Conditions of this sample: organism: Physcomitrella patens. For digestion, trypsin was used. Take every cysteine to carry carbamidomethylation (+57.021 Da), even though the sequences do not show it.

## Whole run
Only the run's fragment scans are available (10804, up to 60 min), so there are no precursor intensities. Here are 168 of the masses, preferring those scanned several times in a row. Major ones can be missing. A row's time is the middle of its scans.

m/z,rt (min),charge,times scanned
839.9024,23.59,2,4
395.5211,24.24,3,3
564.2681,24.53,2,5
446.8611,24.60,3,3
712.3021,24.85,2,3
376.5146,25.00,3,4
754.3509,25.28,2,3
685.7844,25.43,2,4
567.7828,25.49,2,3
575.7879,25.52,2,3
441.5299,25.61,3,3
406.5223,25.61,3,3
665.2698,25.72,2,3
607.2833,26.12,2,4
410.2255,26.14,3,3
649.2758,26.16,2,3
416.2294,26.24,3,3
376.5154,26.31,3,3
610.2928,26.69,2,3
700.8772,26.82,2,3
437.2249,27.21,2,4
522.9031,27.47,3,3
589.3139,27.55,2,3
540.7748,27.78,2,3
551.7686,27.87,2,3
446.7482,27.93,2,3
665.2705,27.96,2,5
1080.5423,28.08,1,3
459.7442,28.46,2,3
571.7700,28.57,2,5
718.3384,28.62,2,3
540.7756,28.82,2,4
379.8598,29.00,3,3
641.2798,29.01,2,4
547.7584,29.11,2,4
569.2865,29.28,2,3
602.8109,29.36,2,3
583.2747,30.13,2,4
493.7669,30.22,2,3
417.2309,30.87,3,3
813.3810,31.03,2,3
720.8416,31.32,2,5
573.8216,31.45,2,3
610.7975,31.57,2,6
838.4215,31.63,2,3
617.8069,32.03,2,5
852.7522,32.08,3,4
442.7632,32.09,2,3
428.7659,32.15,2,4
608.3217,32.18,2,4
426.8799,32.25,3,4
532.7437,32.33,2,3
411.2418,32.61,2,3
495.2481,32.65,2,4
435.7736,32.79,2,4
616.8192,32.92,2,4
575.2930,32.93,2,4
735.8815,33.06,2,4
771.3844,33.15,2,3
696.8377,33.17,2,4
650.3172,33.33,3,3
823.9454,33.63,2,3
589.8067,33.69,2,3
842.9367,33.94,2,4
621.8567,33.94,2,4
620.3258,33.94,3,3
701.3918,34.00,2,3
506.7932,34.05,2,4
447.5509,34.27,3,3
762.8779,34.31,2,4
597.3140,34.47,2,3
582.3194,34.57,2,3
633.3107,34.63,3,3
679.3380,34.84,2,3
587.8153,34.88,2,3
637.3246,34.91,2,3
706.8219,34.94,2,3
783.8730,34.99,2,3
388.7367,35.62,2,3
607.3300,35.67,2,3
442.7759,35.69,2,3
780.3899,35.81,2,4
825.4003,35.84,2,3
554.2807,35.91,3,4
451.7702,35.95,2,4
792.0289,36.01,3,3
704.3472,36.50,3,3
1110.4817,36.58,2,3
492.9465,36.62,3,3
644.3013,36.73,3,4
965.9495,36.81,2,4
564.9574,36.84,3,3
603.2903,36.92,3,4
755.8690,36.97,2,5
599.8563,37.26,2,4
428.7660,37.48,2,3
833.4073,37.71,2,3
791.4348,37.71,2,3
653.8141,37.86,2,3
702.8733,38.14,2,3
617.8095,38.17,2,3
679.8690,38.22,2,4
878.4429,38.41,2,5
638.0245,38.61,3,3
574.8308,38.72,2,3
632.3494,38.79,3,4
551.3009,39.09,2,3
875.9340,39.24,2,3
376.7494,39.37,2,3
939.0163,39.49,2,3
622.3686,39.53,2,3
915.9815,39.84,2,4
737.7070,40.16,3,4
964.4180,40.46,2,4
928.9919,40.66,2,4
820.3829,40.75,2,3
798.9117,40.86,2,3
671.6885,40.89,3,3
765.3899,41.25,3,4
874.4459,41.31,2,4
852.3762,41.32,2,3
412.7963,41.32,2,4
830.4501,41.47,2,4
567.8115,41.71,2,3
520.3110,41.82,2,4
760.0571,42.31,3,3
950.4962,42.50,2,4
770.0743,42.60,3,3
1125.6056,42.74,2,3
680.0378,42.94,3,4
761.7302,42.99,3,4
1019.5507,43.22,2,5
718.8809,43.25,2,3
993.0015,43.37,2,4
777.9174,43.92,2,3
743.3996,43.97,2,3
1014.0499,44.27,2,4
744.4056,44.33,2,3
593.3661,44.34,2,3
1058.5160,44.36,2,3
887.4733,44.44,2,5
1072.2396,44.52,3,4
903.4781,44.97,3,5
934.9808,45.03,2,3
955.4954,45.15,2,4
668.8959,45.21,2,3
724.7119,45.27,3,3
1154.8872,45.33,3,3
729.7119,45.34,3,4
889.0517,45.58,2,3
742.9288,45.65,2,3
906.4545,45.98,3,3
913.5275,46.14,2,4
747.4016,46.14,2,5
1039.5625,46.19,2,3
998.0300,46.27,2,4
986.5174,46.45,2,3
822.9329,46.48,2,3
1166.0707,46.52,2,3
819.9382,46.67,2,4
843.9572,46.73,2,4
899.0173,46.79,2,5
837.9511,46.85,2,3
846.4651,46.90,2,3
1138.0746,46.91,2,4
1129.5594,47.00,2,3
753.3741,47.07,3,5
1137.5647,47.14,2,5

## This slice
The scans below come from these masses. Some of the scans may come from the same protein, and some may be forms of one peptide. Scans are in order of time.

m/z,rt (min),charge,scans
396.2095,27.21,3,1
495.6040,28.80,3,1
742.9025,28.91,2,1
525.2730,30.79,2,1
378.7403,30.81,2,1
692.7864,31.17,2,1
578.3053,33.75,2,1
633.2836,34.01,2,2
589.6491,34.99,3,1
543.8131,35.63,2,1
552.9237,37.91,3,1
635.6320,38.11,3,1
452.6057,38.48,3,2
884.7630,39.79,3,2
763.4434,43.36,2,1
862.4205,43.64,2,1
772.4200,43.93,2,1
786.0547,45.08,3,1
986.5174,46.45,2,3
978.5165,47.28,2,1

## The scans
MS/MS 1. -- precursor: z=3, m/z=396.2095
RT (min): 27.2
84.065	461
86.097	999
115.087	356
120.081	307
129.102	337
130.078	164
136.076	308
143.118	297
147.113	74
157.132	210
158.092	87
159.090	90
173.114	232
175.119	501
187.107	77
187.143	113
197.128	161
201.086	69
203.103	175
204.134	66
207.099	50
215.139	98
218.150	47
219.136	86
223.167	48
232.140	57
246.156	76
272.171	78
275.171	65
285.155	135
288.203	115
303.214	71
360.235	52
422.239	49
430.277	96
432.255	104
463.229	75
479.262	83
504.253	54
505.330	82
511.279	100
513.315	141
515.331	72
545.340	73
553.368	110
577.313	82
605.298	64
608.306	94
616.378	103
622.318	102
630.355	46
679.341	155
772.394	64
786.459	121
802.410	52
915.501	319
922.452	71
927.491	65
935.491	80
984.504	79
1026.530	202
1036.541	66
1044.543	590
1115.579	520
Call: AAEERDNILR
Assignment confidence: near certain
Protein: Membrane insertase YidC/Oxa/ALB C-terminal domain-containing protein (LOC112280136, A0A2K1KX22, Physcomitrium patens)
Fragment annotation:
175.119	y1
288.203	y2
515.331	y4
630.355	y5
786.459	y6
915.501	y7
1044.543	y8
1115.579	y9
158.092	y1-NH3
1026.530	y8-H2O
115.087	a2
86.097	imm. L/I

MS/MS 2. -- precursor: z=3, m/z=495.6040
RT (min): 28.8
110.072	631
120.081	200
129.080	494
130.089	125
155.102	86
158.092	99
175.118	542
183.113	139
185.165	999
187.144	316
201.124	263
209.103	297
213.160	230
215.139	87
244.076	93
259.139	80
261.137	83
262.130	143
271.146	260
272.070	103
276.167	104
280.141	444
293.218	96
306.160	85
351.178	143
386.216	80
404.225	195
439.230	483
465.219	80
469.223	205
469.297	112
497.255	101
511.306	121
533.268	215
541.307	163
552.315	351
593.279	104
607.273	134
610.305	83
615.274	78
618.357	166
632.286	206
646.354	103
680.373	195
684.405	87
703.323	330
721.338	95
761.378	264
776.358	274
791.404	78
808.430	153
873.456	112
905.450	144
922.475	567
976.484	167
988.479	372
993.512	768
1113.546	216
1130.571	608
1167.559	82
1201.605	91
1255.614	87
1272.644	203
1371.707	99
Call: LVAAHANQQIYTR
Assignment confidence: near certain
Protein: 40S ribosomal protein S25 (LOC112294059, A0A2K1J2P5, Physcomitrium patens)
Fragment annotation:
175.118	y1
276.167	y2
439.230	y3
552.315	y4
680.373	y5
808.430	y6
922.475	y7
993.512	y8
497.255	y8²⁺
1130.571	y9
1201.605	y10
1272.644	y11
1371.707	y12
213.160	b2
158.092	y1-NH3
259.139	y2-NH3
791.404	y6-NH3
905.450	y7-NH3
976.484	y8-NH3
1113.546	y9-NH3
1255.614	y11-NH3
185.165	a2
209.103	AH internal
280.141	AAH internal
351.178	AAHA internal
533.268	QQIY internal
110.072	imm. H

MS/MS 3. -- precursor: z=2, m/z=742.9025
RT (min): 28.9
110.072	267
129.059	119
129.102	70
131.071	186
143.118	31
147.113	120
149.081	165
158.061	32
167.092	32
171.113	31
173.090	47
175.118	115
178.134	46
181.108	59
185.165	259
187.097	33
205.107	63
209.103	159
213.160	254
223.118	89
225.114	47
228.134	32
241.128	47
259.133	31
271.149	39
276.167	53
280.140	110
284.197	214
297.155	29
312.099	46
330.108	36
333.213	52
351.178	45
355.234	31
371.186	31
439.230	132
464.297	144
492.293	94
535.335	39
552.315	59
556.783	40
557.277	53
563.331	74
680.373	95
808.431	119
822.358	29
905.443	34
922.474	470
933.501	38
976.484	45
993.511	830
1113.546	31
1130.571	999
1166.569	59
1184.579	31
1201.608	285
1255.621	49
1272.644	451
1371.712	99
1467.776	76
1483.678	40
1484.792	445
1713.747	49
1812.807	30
The same neutral mass as scan 2, in a different charge state and at about the same time. Recurring here: that scan's y5, y6, y7, y8, y9, y10, y11 and y12.
Call: LVAAHANQQIYTR
Assignment confidence: near certain
Protein: 40S ribosomal protein S25 (LOC112294059, A0A2K1J2P5, Physcomitrium patens)
Fragment annotation:
175.118	y1
276.167	y2
439.230	y3
552.315	y4
680.373	y5
808.431	y6
922.474	y7
993.511	y8
1130.571	y9
1201.608	y10
1272.644	y11
1371.712	y12
213.160	b2
284.197	b3
355.234	b4
492.293	b5
563.331	b6
905.443	y7-NH3
976.484	y8-NH3
1113.546	y9-NH3
556.783	y9-H2O²⁺
557.277	y9-NH3²⁺
1184.579	y10-NH3
1255.621	y11-NH3
185.165	a2
464.297	a5
535.335	a6
1484.792	prec
143.118	VA-CO internal
171.113	VA internal
181.108	AH-CO internal
209.103	AH internal
280.140	AAH internal
351.178	AAHA internal
110.072	imm. H

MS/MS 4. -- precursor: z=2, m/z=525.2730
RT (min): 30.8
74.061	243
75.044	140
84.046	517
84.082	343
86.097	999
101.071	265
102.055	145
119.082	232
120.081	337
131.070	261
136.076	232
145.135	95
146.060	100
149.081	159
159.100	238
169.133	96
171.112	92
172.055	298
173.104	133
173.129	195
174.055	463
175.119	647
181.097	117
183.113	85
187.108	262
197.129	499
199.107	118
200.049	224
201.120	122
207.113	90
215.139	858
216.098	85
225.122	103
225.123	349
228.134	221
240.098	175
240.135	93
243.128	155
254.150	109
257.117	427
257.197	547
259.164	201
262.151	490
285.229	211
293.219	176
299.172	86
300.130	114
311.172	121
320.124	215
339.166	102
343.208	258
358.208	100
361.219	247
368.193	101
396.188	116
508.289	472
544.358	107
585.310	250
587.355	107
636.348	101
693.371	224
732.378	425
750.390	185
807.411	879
Call: ELGGGQFVSR
Assignment confidence: near certain
Protein: K Homology domain-containing protein (LOC112291860, A0A2K1JHN7, Physcomitrium patens)
Fragment annotation:
175.119	y1
262.151	y2
361.219	y3
508.289	y4
636.348	y5
693.371	y6
750.390	y7
807.411	y8
343.208	y3-H2O
732.378	y7-H2O
225.123	b2-H2O
339.166	b4-H2O
396.188	b5-H2O
102.055	a1
215.139	a2
171.112	LG internal
187.108	VS internal
228.134	LGG internal
300.130	GGGQ internal
84.046	imm. E-H2O
86.097	imm. L/I
101.071	imm. Q
120.081	imm. F

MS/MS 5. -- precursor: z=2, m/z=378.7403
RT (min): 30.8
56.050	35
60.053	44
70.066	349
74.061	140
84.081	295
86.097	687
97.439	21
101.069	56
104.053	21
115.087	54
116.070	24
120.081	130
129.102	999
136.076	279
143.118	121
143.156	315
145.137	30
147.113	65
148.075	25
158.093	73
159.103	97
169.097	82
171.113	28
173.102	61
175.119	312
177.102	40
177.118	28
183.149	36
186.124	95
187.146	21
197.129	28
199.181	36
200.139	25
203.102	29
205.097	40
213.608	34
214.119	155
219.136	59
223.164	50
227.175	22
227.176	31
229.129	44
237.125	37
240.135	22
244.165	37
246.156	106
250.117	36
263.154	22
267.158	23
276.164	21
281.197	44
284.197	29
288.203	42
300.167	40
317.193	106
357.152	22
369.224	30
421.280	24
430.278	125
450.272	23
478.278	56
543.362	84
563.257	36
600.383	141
Call: VNLLAAR
Assignment confidence: very likely
Fragment annotation:
175.119	y1
246.156	y2
317.193	y3
430.278	y4
543.362	y5
214.119	b2
158.093	y1-NH3
229.129	y2-NH3
300.167	y3-NH3
186.124	a2
86.097	imm. L/I

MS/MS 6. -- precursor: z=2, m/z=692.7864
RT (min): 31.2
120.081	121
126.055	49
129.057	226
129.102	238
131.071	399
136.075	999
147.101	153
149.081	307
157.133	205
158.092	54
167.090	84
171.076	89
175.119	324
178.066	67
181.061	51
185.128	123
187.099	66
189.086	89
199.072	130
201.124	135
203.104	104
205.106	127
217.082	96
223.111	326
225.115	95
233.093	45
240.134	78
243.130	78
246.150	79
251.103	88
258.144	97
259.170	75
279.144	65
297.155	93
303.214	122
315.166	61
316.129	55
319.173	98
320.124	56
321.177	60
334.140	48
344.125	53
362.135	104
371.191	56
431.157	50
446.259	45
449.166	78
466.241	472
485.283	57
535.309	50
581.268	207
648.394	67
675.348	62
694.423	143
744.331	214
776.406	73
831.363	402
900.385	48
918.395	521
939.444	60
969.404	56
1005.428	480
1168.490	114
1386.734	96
Call: ESYSSSYDFGSR
Assignment confidence: near certain
Protein: K Homology domain-containing protein (LOC112291860, A0A2K1JHN7, Physcomitrium patens)
Fragment annotation:
175.119	y1
319.173	y3
466.241	y4
581.268	y5
744.331	y6
831.363	y7
918.395	y8
1005.428	y9
1168.490	y10
217.082	b2
158.092	y1-NH3
900.385	y8-H2O
199.072	b2-H2O
362.135	b3-H2O
449.166	b4-H2O
189.086	a2
233.093	SY-H2O internal
251.103	SY internal
320.124	DFG internal
120.081	imm. F
136.075	imm. Y

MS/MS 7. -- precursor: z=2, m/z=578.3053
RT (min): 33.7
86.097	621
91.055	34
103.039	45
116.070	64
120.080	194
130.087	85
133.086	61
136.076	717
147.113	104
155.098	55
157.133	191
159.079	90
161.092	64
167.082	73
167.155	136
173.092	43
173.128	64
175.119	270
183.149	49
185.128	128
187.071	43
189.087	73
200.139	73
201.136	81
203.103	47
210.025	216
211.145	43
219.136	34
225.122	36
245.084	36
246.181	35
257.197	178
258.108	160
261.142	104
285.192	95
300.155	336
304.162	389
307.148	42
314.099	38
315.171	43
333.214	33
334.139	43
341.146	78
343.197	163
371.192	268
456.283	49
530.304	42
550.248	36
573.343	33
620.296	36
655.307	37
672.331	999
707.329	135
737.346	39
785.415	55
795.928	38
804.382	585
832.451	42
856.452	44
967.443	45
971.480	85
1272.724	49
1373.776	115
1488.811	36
Call: IADAIPGVDER
Assignment confidence: near certain
Protein: K Homology domain-containing protein (LOC112291860, A0A2K1JHN7, Physcomitrium patens)
Fragment annotation:
175.119	y1
304.162	y2
672.331	y6
785.415	y7
856.452	y8
971.480	y9
185.128	b2
300.155	b3
371.192	b4
655.307	y6-NH3
157.133	a2
343.197	a4
183.149	IP-CO internal
187.071	AD internal
211.145	IP internal
258.108	ADA internal
86.097	imm. L/I
Likely also present: TSYPSCWVR/2 at m/z 578.27, with b2 189.087, y4 620.296, y5 707.329, y6 804.382, y7 967.443

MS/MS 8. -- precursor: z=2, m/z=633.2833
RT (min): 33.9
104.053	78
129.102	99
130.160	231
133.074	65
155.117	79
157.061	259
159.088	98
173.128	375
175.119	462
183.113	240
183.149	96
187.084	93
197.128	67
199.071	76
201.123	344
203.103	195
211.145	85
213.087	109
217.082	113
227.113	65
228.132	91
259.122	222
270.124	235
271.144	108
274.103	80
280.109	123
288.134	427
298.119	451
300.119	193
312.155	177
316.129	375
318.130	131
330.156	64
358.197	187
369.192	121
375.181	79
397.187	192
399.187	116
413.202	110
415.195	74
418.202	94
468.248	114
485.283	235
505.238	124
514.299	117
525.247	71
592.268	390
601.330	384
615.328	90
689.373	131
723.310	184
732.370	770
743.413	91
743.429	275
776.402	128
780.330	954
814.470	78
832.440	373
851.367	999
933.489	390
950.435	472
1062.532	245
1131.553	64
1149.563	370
Call: unknown

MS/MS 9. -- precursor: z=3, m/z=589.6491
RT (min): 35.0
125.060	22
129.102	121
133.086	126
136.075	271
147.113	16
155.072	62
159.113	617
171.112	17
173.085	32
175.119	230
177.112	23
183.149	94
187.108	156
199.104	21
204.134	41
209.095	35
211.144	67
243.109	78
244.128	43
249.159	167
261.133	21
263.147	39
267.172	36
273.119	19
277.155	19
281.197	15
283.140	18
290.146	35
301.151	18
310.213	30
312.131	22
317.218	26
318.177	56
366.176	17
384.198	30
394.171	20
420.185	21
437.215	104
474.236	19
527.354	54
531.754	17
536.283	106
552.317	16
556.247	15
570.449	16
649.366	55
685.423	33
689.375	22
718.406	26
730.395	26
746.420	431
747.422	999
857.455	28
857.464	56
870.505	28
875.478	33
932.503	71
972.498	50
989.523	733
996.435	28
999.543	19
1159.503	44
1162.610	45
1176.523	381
Call: YIAEKYEGQGTPLLGK
Assignment confidence: near certain
Protein: glutathione transferase (GSTF3, A9RSP0, Physcomitrium patens)
Fragment annotation:
147.113	y1
204.134	y2
317.218	y3
159.113	y3²⁺
527.354	y5
685.423	y7
870.505	y9
999.543	y10
1162.610	y11
277.155	b2
129.102	y1-H2O
187.108	y2-NH3
249.159	a2
243.109	GQG internal
136.075	imm. Y

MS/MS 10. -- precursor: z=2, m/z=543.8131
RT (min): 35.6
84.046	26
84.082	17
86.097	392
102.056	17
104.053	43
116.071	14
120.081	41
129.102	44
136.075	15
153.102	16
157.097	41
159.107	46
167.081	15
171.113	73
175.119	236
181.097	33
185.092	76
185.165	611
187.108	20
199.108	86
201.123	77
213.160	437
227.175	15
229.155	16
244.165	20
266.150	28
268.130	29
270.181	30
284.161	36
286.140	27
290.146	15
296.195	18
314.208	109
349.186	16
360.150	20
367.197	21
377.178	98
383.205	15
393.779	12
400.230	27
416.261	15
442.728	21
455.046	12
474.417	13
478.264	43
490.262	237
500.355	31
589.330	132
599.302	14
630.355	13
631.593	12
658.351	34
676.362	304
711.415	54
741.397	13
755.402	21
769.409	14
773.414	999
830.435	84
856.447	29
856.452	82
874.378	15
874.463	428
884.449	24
Call: LVTPSVLSDR
Assignment confidence: near certain
Protein: 40S ribosomal protein S25 (LOC112294059, A0A2K1J2P5, Physcomitrium patens)
Fragment annotation:
175.119	y1
290.146	y2
377.178	y3
490.262	y4
589.330	y5
676.362	y6
773.414	y7
874.463	y8
213.160	b2
314.208	b3
360.150	y3-NH3
658.351	y6-H2O
755.402	y7-H2O
856.452	y8-H2O
478.264	y9-H2O²⁺
296.195	b3-H2O
185.165	a2
157.097	PS-CO internal
167.081	PS-H2O internal
171.113	TP-CO internal
181.097	TP-H2O internal
185.092	PS internal
187.108	SV internal
199.108	TP internal
201.123	VT internal
266.150	PSV-H2O internal
268.130	TPS-H2O internal
284.161	PSV internal
286.140	TPS internal
599.302	PSVLSD internal
86.097	imm. L/I

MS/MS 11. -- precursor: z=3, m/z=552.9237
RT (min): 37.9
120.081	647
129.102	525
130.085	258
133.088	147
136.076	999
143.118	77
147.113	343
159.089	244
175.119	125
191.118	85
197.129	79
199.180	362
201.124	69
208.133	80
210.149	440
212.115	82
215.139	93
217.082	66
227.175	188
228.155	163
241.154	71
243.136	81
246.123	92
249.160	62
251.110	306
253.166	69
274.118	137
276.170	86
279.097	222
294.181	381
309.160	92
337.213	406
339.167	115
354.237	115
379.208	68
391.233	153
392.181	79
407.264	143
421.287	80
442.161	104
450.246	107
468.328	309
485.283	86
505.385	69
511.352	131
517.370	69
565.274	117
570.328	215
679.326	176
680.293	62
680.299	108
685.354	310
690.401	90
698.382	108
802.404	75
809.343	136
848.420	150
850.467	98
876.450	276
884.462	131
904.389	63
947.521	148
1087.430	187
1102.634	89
Call: (ac)-AHKADDEYDYLFK
Assignment confidence: near certain
Protein: Rab11/RabA-family small GTPase (LOC112279761, A0A7I4DD45, Physcomitrium patens)
Fragment annotation:
147.113	y1
294.181	y2
407.264	y3
570.328	y4
685.354	y5
848.420	y6
379.208	b3
450.246	b4
565.274	b5
680.299	b6
809.343	b7
1087.430	b9
129.102	y1-H2O
130.085	y1-NH3
276.170	y2-H2O
392.181	DYL internal
442.161	YDY internal
120.081	imm. F
136.076	imm. Y

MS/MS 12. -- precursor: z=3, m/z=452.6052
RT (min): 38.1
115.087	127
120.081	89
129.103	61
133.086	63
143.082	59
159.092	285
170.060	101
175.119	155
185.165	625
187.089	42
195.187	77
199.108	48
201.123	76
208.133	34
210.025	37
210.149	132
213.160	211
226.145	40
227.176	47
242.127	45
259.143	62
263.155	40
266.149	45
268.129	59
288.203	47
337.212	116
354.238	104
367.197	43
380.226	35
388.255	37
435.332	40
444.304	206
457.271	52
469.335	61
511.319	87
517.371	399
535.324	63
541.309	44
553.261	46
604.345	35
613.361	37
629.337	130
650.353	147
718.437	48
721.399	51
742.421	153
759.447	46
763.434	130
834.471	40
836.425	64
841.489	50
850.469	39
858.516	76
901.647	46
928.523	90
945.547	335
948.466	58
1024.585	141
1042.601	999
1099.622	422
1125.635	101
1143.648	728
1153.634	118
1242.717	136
Compared with scan 10, the neutral mass is about 269.18 Da heavier. Shared peaks include that scan's b2 and y1. Moved by the same mass: that scan's y4 to 759.447 (y6 here), y5 to 858.516 (y7 here), y6 to 945.547 (y8 here), y7 to 1042.601 (y9 here), y8 to 1143.648 (y10 here).
Call: LVTPSVLSDRLR
Assignment confidence: near certain
Protein: 40S ribosomal protein S25 (LOC112294059, A0A2K1J2P5, Physcomitrium patens)
Fragment annotation:
175.119	y1
288.203	y2
444.304	y3
759.447	y6
380.226	y6²⁺
858.516	y7
945.547	y8
1042.601	y9
1143.648	y10
1242.717	y11
213.160	b2
629.337	y5-NH3
742.421	y6-NH3
841.489	y7-NH3
928.523	y8-NH3
1024.585	y9-H2O
1125.635	y10-H2O
185.165	a2
199.108	TP internal
201.123	VT internal
Likely also present: AALDFLQK/2 at m/z 453.26, with b2 143.082, y3 388.255, y4 535.324, y5 650.353, y6 763.434, y7 834.471

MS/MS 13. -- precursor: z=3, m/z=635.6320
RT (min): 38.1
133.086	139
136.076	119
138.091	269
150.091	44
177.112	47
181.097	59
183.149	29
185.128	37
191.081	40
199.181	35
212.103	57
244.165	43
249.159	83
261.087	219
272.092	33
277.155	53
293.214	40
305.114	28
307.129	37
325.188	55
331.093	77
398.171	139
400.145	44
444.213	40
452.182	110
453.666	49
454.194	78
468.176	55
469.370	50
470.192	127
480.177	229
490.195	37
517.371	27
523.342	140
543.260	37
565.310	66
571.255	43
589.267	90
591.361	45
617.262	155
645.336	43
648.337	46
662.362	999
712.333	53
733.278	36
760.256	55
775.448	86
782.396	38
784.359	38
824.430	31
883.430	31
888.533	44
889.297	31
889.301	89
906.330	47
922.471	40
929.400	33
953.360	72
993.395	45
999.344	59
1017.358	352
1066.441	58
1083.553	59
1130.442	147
Call: SGM(ox)SHEDEQLIPNLYR
Assignment confidence: very likely
Protein: MPN domain-containing protein (LOC112285974, A0A2K1K8N6, Physcomitrium patens)
Fragment annotation:
565.310	y4
662.362	y5
775.448	y6
888.533	y7
760.256	b7
889.301	b8
1017.358	b9
1130.442	b10
784.359	b14²⁺
645.336	y5-NH3
953.360	b9-CH4SO
999.344	b9-H2O
1066.441	b10-CH4SO
325.188	IPN internal
136.076	imm. Y

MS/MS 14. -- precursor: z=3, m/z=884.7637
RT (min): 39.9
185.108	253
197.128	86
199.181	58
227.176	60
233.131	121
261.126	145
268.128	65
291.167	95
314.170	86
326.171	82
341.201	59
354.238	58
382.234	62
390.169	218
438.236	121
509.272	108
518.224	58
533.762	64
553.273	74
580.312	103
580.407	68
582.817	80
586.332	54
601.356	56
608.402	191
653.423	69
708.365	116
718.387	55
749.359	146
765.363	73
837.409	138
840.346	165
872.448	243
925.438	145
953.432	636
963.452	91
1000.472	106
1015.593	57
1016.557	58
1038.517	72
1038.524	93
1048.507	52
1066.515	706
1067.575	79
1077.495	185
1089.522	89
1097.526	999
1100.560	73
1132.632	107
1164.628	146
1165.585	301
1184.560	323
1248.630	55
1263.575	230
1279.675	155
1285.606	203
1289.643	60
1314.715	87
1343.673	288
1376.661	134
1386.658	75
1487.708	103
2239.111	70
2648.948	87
Call: TTNVHGDDLIVTTTSPYEQAAFGSK
Assignment confidence: near certain
Protein: MPN domain-containing protein (LOC112285974, A0A2K1K8N6, Physcomitrium patens)
Fragment annotation:
291.167	y3
438.236	y4
509.272	y5
580.312	y6
708.365	y7
837.409	y8
1000.472	y9
1097.526	y10
1184.560	y11
1285.606	y12
1386.658	y13
1487.708	y14
553.273	b5
840.346	b8
953.432	b9
1066.515	b10
533.762	b10²⁺
1165.585	b11
1048.507	b10-H2O
1248.630	b12-H2O
925.438	a9
1038.524	a10
199.181	LI-CO internal
227.176	LI internal
233.131	PY-CO internal
261.126	PY internal
390.169	PYE internal
518.224	PYEQ internal

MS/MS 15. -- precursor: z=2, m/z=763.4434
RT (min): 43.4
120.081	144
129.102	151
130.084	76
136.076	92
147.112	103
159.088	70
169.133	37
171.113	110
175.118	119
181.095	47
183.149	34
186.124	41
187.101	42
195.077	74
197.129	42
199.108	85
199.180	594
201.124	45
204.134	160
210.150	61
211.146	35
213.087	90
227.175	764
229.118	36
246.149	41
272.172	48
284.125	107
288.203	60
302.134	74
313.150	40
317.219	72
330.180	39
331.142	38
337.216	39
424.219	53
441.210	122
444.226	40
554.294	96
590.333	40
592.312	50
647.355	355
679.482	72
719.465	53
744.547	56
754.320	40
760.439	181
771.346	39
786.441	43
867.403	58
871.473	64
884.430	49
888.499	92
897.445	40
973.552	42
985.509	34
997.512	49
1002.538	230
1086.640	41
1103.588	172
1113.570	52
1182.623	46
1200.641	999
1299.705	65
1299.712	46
Call: LLVPTNQIGCLLGK
Assignment confidence: near certain
Protein: K Homology domain-containing protein (LOC112291860, A0A2K1JHN7, Physcomitrium patens)
Fragment annotation:
147.112	y1
204.134	y2
317.219	y3
590.333	y5
647.355	y6
760.439	y7
888.499	y8
1002.538	y9
1103.588	y10
1200.641	y11
1299.712	y12
227.175	b2
129.102	y1-H2O
130.084	y1-NH3
186.124	y2-H2O
871.473	y8-NH3
985.509	y9-NH3
1182.623	y11-H2O
592.312	y11-NH3²⁺
199.180	a2
169.133	VP-CO internal
171.113	IG internal
197.129	VP internal
199.108	PT internal
313.150	PTN internal
331.142	IGC internal
441.210	PTNQ internal
444.226	IGCL internal
554.294	PTNQI internal

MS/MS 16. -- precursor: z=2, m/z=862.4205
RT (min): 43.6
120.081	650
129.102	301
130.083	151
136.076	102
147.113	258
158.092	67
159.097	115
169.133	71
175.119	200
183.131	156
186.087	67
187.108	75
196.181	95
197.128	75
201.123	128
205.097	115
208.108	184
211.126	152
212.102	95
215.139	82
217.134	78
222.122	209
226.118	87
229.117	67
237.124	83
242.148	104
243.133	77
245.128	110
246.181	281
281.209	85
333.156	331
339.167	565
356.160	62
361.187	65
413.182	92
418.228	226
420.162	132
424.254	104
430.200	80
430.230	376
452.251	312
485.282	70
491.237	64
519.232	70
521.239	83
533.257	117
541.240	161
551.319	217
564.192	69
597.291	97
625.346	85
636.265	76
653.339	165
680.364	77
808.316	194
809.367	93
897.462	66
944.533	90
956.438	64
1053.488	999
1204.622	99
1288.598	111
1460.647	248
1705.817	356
Call: QPFGQIPFFEDGDVK
Assignment confidence: near certain
Protein: glutathione transferase (GSTF3, A9RSP0, Physcomitrium patens)
Fragment annotation:
147.113	y1
246.181	y2
418.228	y4
533.257	y5
809.367	y7
956.438	y8
1053.488	y9
226.118	b2
129.102	y1-H2O
208.108	b2-H2O
356.160	b3-NH3
413.182	b4-NH3
541.240	b5-NH3
653.339	b6-H2O
897.462	b8-H2O
1288.598	b11-H2O
1460.647	b13-H2O
333.156	FGQ internal
521.239	PFFE internal
636.265	PFFED internal
120.081	imm. F

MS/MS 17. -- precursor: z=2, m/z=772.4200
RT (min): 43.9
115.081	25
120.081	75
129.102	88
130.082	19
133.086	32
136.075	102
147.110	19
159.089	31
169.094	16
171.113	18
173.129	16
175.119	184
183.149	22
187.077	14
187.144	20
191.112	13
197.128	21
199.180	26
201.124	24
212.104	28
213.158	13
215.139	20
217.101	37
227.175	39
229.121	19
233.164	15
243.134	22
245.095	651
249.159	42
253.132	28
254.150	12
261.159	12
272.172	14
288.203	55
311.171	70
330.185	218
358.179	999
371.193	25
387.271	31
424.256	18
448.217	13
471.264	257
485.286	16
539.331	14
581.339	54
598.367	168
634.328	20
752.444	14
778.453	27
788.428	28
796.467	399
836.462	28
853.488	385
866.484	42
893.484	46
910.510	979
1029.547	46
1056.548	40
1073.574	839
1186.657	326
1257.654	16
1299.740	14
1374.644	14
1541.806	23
Call: (ac)-AMILYGGPTPNVIR
Assignment confidence: near certain
Protein: glutathione transferase (GSTF3, A9RSP0, Physcomitrium patens)
Fragment annotation:
175.119	y1
288.203	y2
387.271	y3
598.367	y5
796.467	y7
853.488	y8
910.510	y9
1073.574	y10
1186.657	y11
1299.740	y12
245.095	b2
358.179	b3
471.264	b4
634.328	b5
581.339	y5-NH3
778.453	y7-H2O
836.462	y8-NH3
893.484	y9-NH3
1056.548	y10-NH3
217.101	a2
330.185	a3
199.180	IL-CO internal
212.104	PN internal
213.158	VI internal
227.175	IL internal
311.171	PNV internal
424.256	PNVI internal
136.075	imm. Y

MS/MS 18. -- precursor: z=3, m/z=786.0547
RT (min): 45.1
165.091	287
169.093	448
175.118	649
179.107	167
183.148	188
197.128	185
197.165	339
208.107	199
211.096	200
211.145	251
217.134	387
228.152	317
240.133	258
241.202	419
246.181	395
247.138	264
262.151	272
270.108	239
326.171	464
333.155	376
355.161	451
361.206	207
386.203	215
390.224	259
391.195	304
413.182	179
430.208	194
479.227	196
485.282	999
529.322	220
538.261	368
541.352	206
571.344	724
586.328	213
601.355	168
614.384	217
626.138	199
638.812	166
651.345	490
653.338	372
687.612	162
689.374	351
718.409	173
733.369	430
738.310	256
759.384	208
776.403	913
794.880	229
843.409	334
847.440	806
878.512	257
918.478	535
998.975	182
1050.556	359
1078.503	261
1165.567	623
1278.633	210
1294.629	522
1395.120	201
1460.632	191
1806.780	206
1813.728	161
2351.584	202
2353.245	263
Against scan 16, this peptide measures about 632.32 Da heavier. Moved by the same mass: that scan's y2 to 878.512 (y7 here), y4 to 1050.556 (y9 here), y5 to 1165.567 (y10 here).
Call: QPFGQIPFFEDGDVKIFESR
Assignment confidence: very likely
Protein: glutathione transferase (GSTF3, A9RSP0, Physcomitrium patens)
Fragment annotation:
175.118	y1
262.151	y2
391.195	y3
538.261	y4
651.345	y5
326.171	y5²⁺
390.224	y6²⁺
878.512	y7
1050.556	y9
1165.567	y10
1294.629	y11
794.880	y13²⁺
843.409	y14²⁺
430.208	b4
638.812	y11-H2O²⁺
208.107	b2-H2O
413.182	b4-NH3
653.338	b6-H2O
1460.632	b13-H2O
333.155	FGQ internal

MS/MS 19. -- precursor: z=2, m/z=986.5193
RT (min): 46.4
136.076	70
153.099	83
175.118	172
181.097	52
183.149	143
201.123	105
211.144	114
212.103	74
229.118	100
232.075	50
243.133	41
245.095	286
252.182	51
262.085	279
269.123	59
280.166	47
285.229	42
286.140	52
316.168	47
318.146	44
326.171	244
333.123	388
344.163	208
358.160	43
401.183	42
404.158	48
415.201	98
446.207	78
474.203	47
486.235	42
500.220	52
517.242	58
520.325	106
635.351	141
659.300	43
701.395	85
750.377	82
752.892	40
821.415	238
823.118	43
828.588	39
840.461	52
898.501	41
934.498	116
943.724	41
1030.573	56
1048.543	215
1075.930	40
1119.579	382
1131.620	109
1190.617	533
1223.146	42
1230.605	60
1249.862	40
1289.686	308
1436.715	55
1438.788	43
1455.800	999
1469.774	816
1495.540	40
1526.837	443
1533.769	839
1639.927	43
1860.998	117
Call: DLPLPM(ox)VAANLADDVVFR
Assignment confidence: near certain
Protein: K Homology domain-containing protein (LOC112291860, A0A2K1JHN7, Physcomitrium patens)
Fragment annotation:
175.118	y1
520.325	y4
635.351	y5
750.377	y6
821.415	y7
934.498	y8
1048.543	y9
1119.579	y10
1190.617	y11
1289.686	y12
1436.715	y13
1533.769	y14
229.118	b2
326.171	b3
1469.774	y14-CH4SO
201.123	a2
318.146	M(ox)VA internal
344.163	PM(ox)V internal
415.201	PM(ox)VA internal
486.235	PM(ox)VAA internal

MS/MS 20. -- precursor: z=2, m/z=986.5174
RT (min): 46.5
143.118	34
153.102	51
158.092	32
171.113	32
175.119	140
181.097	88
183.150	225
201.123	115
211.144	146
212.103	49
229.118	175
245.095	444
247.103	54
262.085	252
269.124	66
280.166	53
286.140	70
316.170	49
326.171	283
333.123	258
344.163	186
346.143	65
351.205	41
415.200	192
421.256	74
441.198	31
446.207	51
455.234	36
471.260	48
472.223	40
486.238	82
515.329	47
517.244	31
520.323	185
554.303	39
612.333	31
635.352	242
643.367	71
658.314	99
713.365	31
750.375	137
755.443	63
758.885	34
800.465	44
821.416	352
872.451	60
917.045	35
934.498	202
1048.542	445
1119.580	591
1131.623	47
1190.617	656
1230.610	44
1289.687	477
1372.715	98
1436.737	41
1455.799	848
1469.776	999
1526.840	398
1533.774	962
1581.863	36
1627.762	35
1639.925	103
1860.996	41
The same precursor as scan 19 and at about the same time. Shared peaks include that scan's y6, y7, y8, y9, y10, y11, y12 and y14.
Call: DLPLPM(ox)VAANLADDVVFR
Assignment confidence: near certain
Protein: K Homology domain-containing protein (LOC112291860, A0A2K1JHN7, Physcomitrium patens)
Fragment annotation:
175.119	y1
421.256	y3
520.323	y4
635.352	y5
750.375	y6
821.416	y7
934.498	y8
1048.542	y9
1119.580	y10
1190.617	y11
1289.687	y12
1533.774	y14
872.451	y16²⁺
229.118	b2
326.171	b3
158.092	y1-NH3
1372.715	y13-CH4SO
1469.776	y14-CH4SO
201.123	a2
143.118	VA-CO internal
171.113	VA internal
183.150	LP-CO internal
211.144	LP internal
245.095	PM(ox) internal
344.163	PM(ox)V internal
415.200	PM(ox)VA internal
455.234	PLPM(ox) internal
486.238	PM(ox)VAA internal
554.303	PLPM(ox)V internal

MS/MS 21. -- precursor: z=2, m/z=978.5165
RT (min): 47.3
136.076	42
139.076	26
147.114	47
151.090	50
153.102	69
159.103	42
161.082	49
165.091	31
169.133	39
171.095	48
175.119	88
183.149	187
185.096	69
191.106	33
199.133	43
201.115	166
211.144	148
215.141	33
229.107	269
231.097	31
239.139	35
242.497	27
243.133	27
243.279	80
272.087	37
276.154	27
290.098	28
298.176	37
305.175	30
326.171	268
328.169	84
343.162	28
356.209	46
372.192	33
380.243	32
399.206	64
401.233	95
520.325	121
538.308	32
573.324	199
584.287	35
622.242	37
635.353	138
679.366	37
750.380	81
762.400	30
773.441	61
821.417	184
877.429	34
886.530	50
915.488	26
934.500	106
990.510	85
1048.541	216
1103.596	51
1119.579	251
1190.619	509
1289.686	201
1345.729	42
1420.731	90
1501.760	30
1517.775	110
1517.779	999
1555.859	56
Against scan 20, this peptide measures about 16.00 Da lighter. Shared peaks include scan 20's y5, y6, y7, y8, y9, y10, y11 and y12. Shifted by that mass: scan 20's y14 to 1517.779.
Call: DLPLPMVAANLADDVVFR
Assignment confidence: near certain
Protein: K Homology domain-containing protein (LOC112291860, A0A2K1JHN7, Physcomitrium patens)
Fragment annotation:
175.119	y1
520.325	y4
635.353	y5
750.380	y6
821.417	y7
934.500	y8
1048.541	y9
1119.579	y10
1190.619	y11
1289.686	y12
1420.731	y13
1517.779	y14
326.171	b3
1517.775	b15-H2O
298.176	a3
183.149	LP-CO internal
211.144	LP internal
328.169	PMV internal
399.206	PMVA internal
538.308	PLPMV internal
584.287	PMVAAN internal

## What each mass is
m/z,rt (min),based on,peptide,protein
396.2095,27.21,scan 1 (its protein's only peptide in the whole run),AAEERDNILR,Membrane insertase YidC/Oxa/ALB C-terminal domain-containing protein (A0A2K1KX22) (rests on one peptide)
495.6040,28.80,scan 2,LVAAHANQQIYTR,40S ribosomal protein S25 (A0A2K1J2P5)
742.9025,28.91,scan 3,LVAAHANQQIYTR,40S ribosomal protein S25 (A0A2K1J2P5)
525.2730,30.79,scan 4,ELGGGQFVSR,K Homology domain-containing protein (A0A2K1JHN7)
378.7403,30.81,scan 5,VNLLAAR,-
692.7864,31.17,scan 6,ESYSSSYDFGSR,K Homology domain-containing protein (A0A2K1JHN7)
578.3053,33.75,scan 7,IADAIPGVDER,K Homology domain-containing protein (A0A2K1JHN7)
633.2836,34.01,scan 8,no label,-
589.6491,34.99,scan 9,YIAEKYEGQGTPLLGK,GSTF3
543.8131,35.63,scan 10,LVTPSVLSDR,40S ribosomal protein S25 (A0A2K1J2P5)
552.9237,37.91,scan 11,(ac)-AHKADDEYDYLFK,Rab11/RabA-family small GTPase (A0A7I4DD45)
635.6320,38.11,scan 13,SGM(ox)SHEDEQLIPNLYR,MPN domain-containing protein (A0A2K1K8N6)
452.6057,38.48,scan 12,LVTPSVLSDRLR,40S ribosomal protein S25 (A0A2K1J2P5)
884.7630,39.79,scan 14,TTNVHGDDLIVTTTSPYEQAAFGSK,MPN domain-containing protein (A0A2K1K8N6)
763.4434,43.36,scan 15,LLVPTNQIGCLLGK,K Homology domain-containing protein (A0A2K1JHN7)
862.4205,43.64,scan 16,QPFGQIPFFEDGDVK,GSTF3
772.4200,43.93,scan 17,(ac)-AMILYGGPTPNVIR,GSTF3
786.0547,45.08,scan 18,QPFGQIPFFEDGDVKIFESR,GSTF3
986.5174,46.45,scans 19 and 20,DLPLPM(ox)VAANLADDVVFR,K Homology domain-containing protein (A0A2K1JHN7)
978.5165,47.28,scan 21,DLPLPMVAANLADDVVFR,K Homology domain-containing protein (A0A2K1JHN7)

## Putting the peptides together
- Scans 2, 3, 10 and 12: 3 peptides of 40S ribosomal protein S25 (LOC112294059, A0A2K1J2P5, Physcomitrium patens). These scans cover residues 122-133 and 154-166 of its 170 residues.
- Scans 4, 6, 7, 15, 19, 20 and 21: 5 peptides of K Homology domain-containing protein (LOC112291860, A0A2K1JHN7, Physcomitrium patens). These scans cover residues 37-64, 96-106, 444-457 and 546-557 of its 722 residues.
- Scans 9, 16, 17 and 18: 4 peptides of glutathione transferase (GSTF3, A9RSP0, Physcomitrium patens). These scans cover residues 2-15, 52-71 and 76-91 of its 222 residues.
- Scans 13 and 14: 2 peptides of MPN domain-containing protein (LOC112285974, A0A2K1K8N6, Physcomitrium patens). These scans cover residues 1355-1370 and 2046-2070 of its 2335 residues.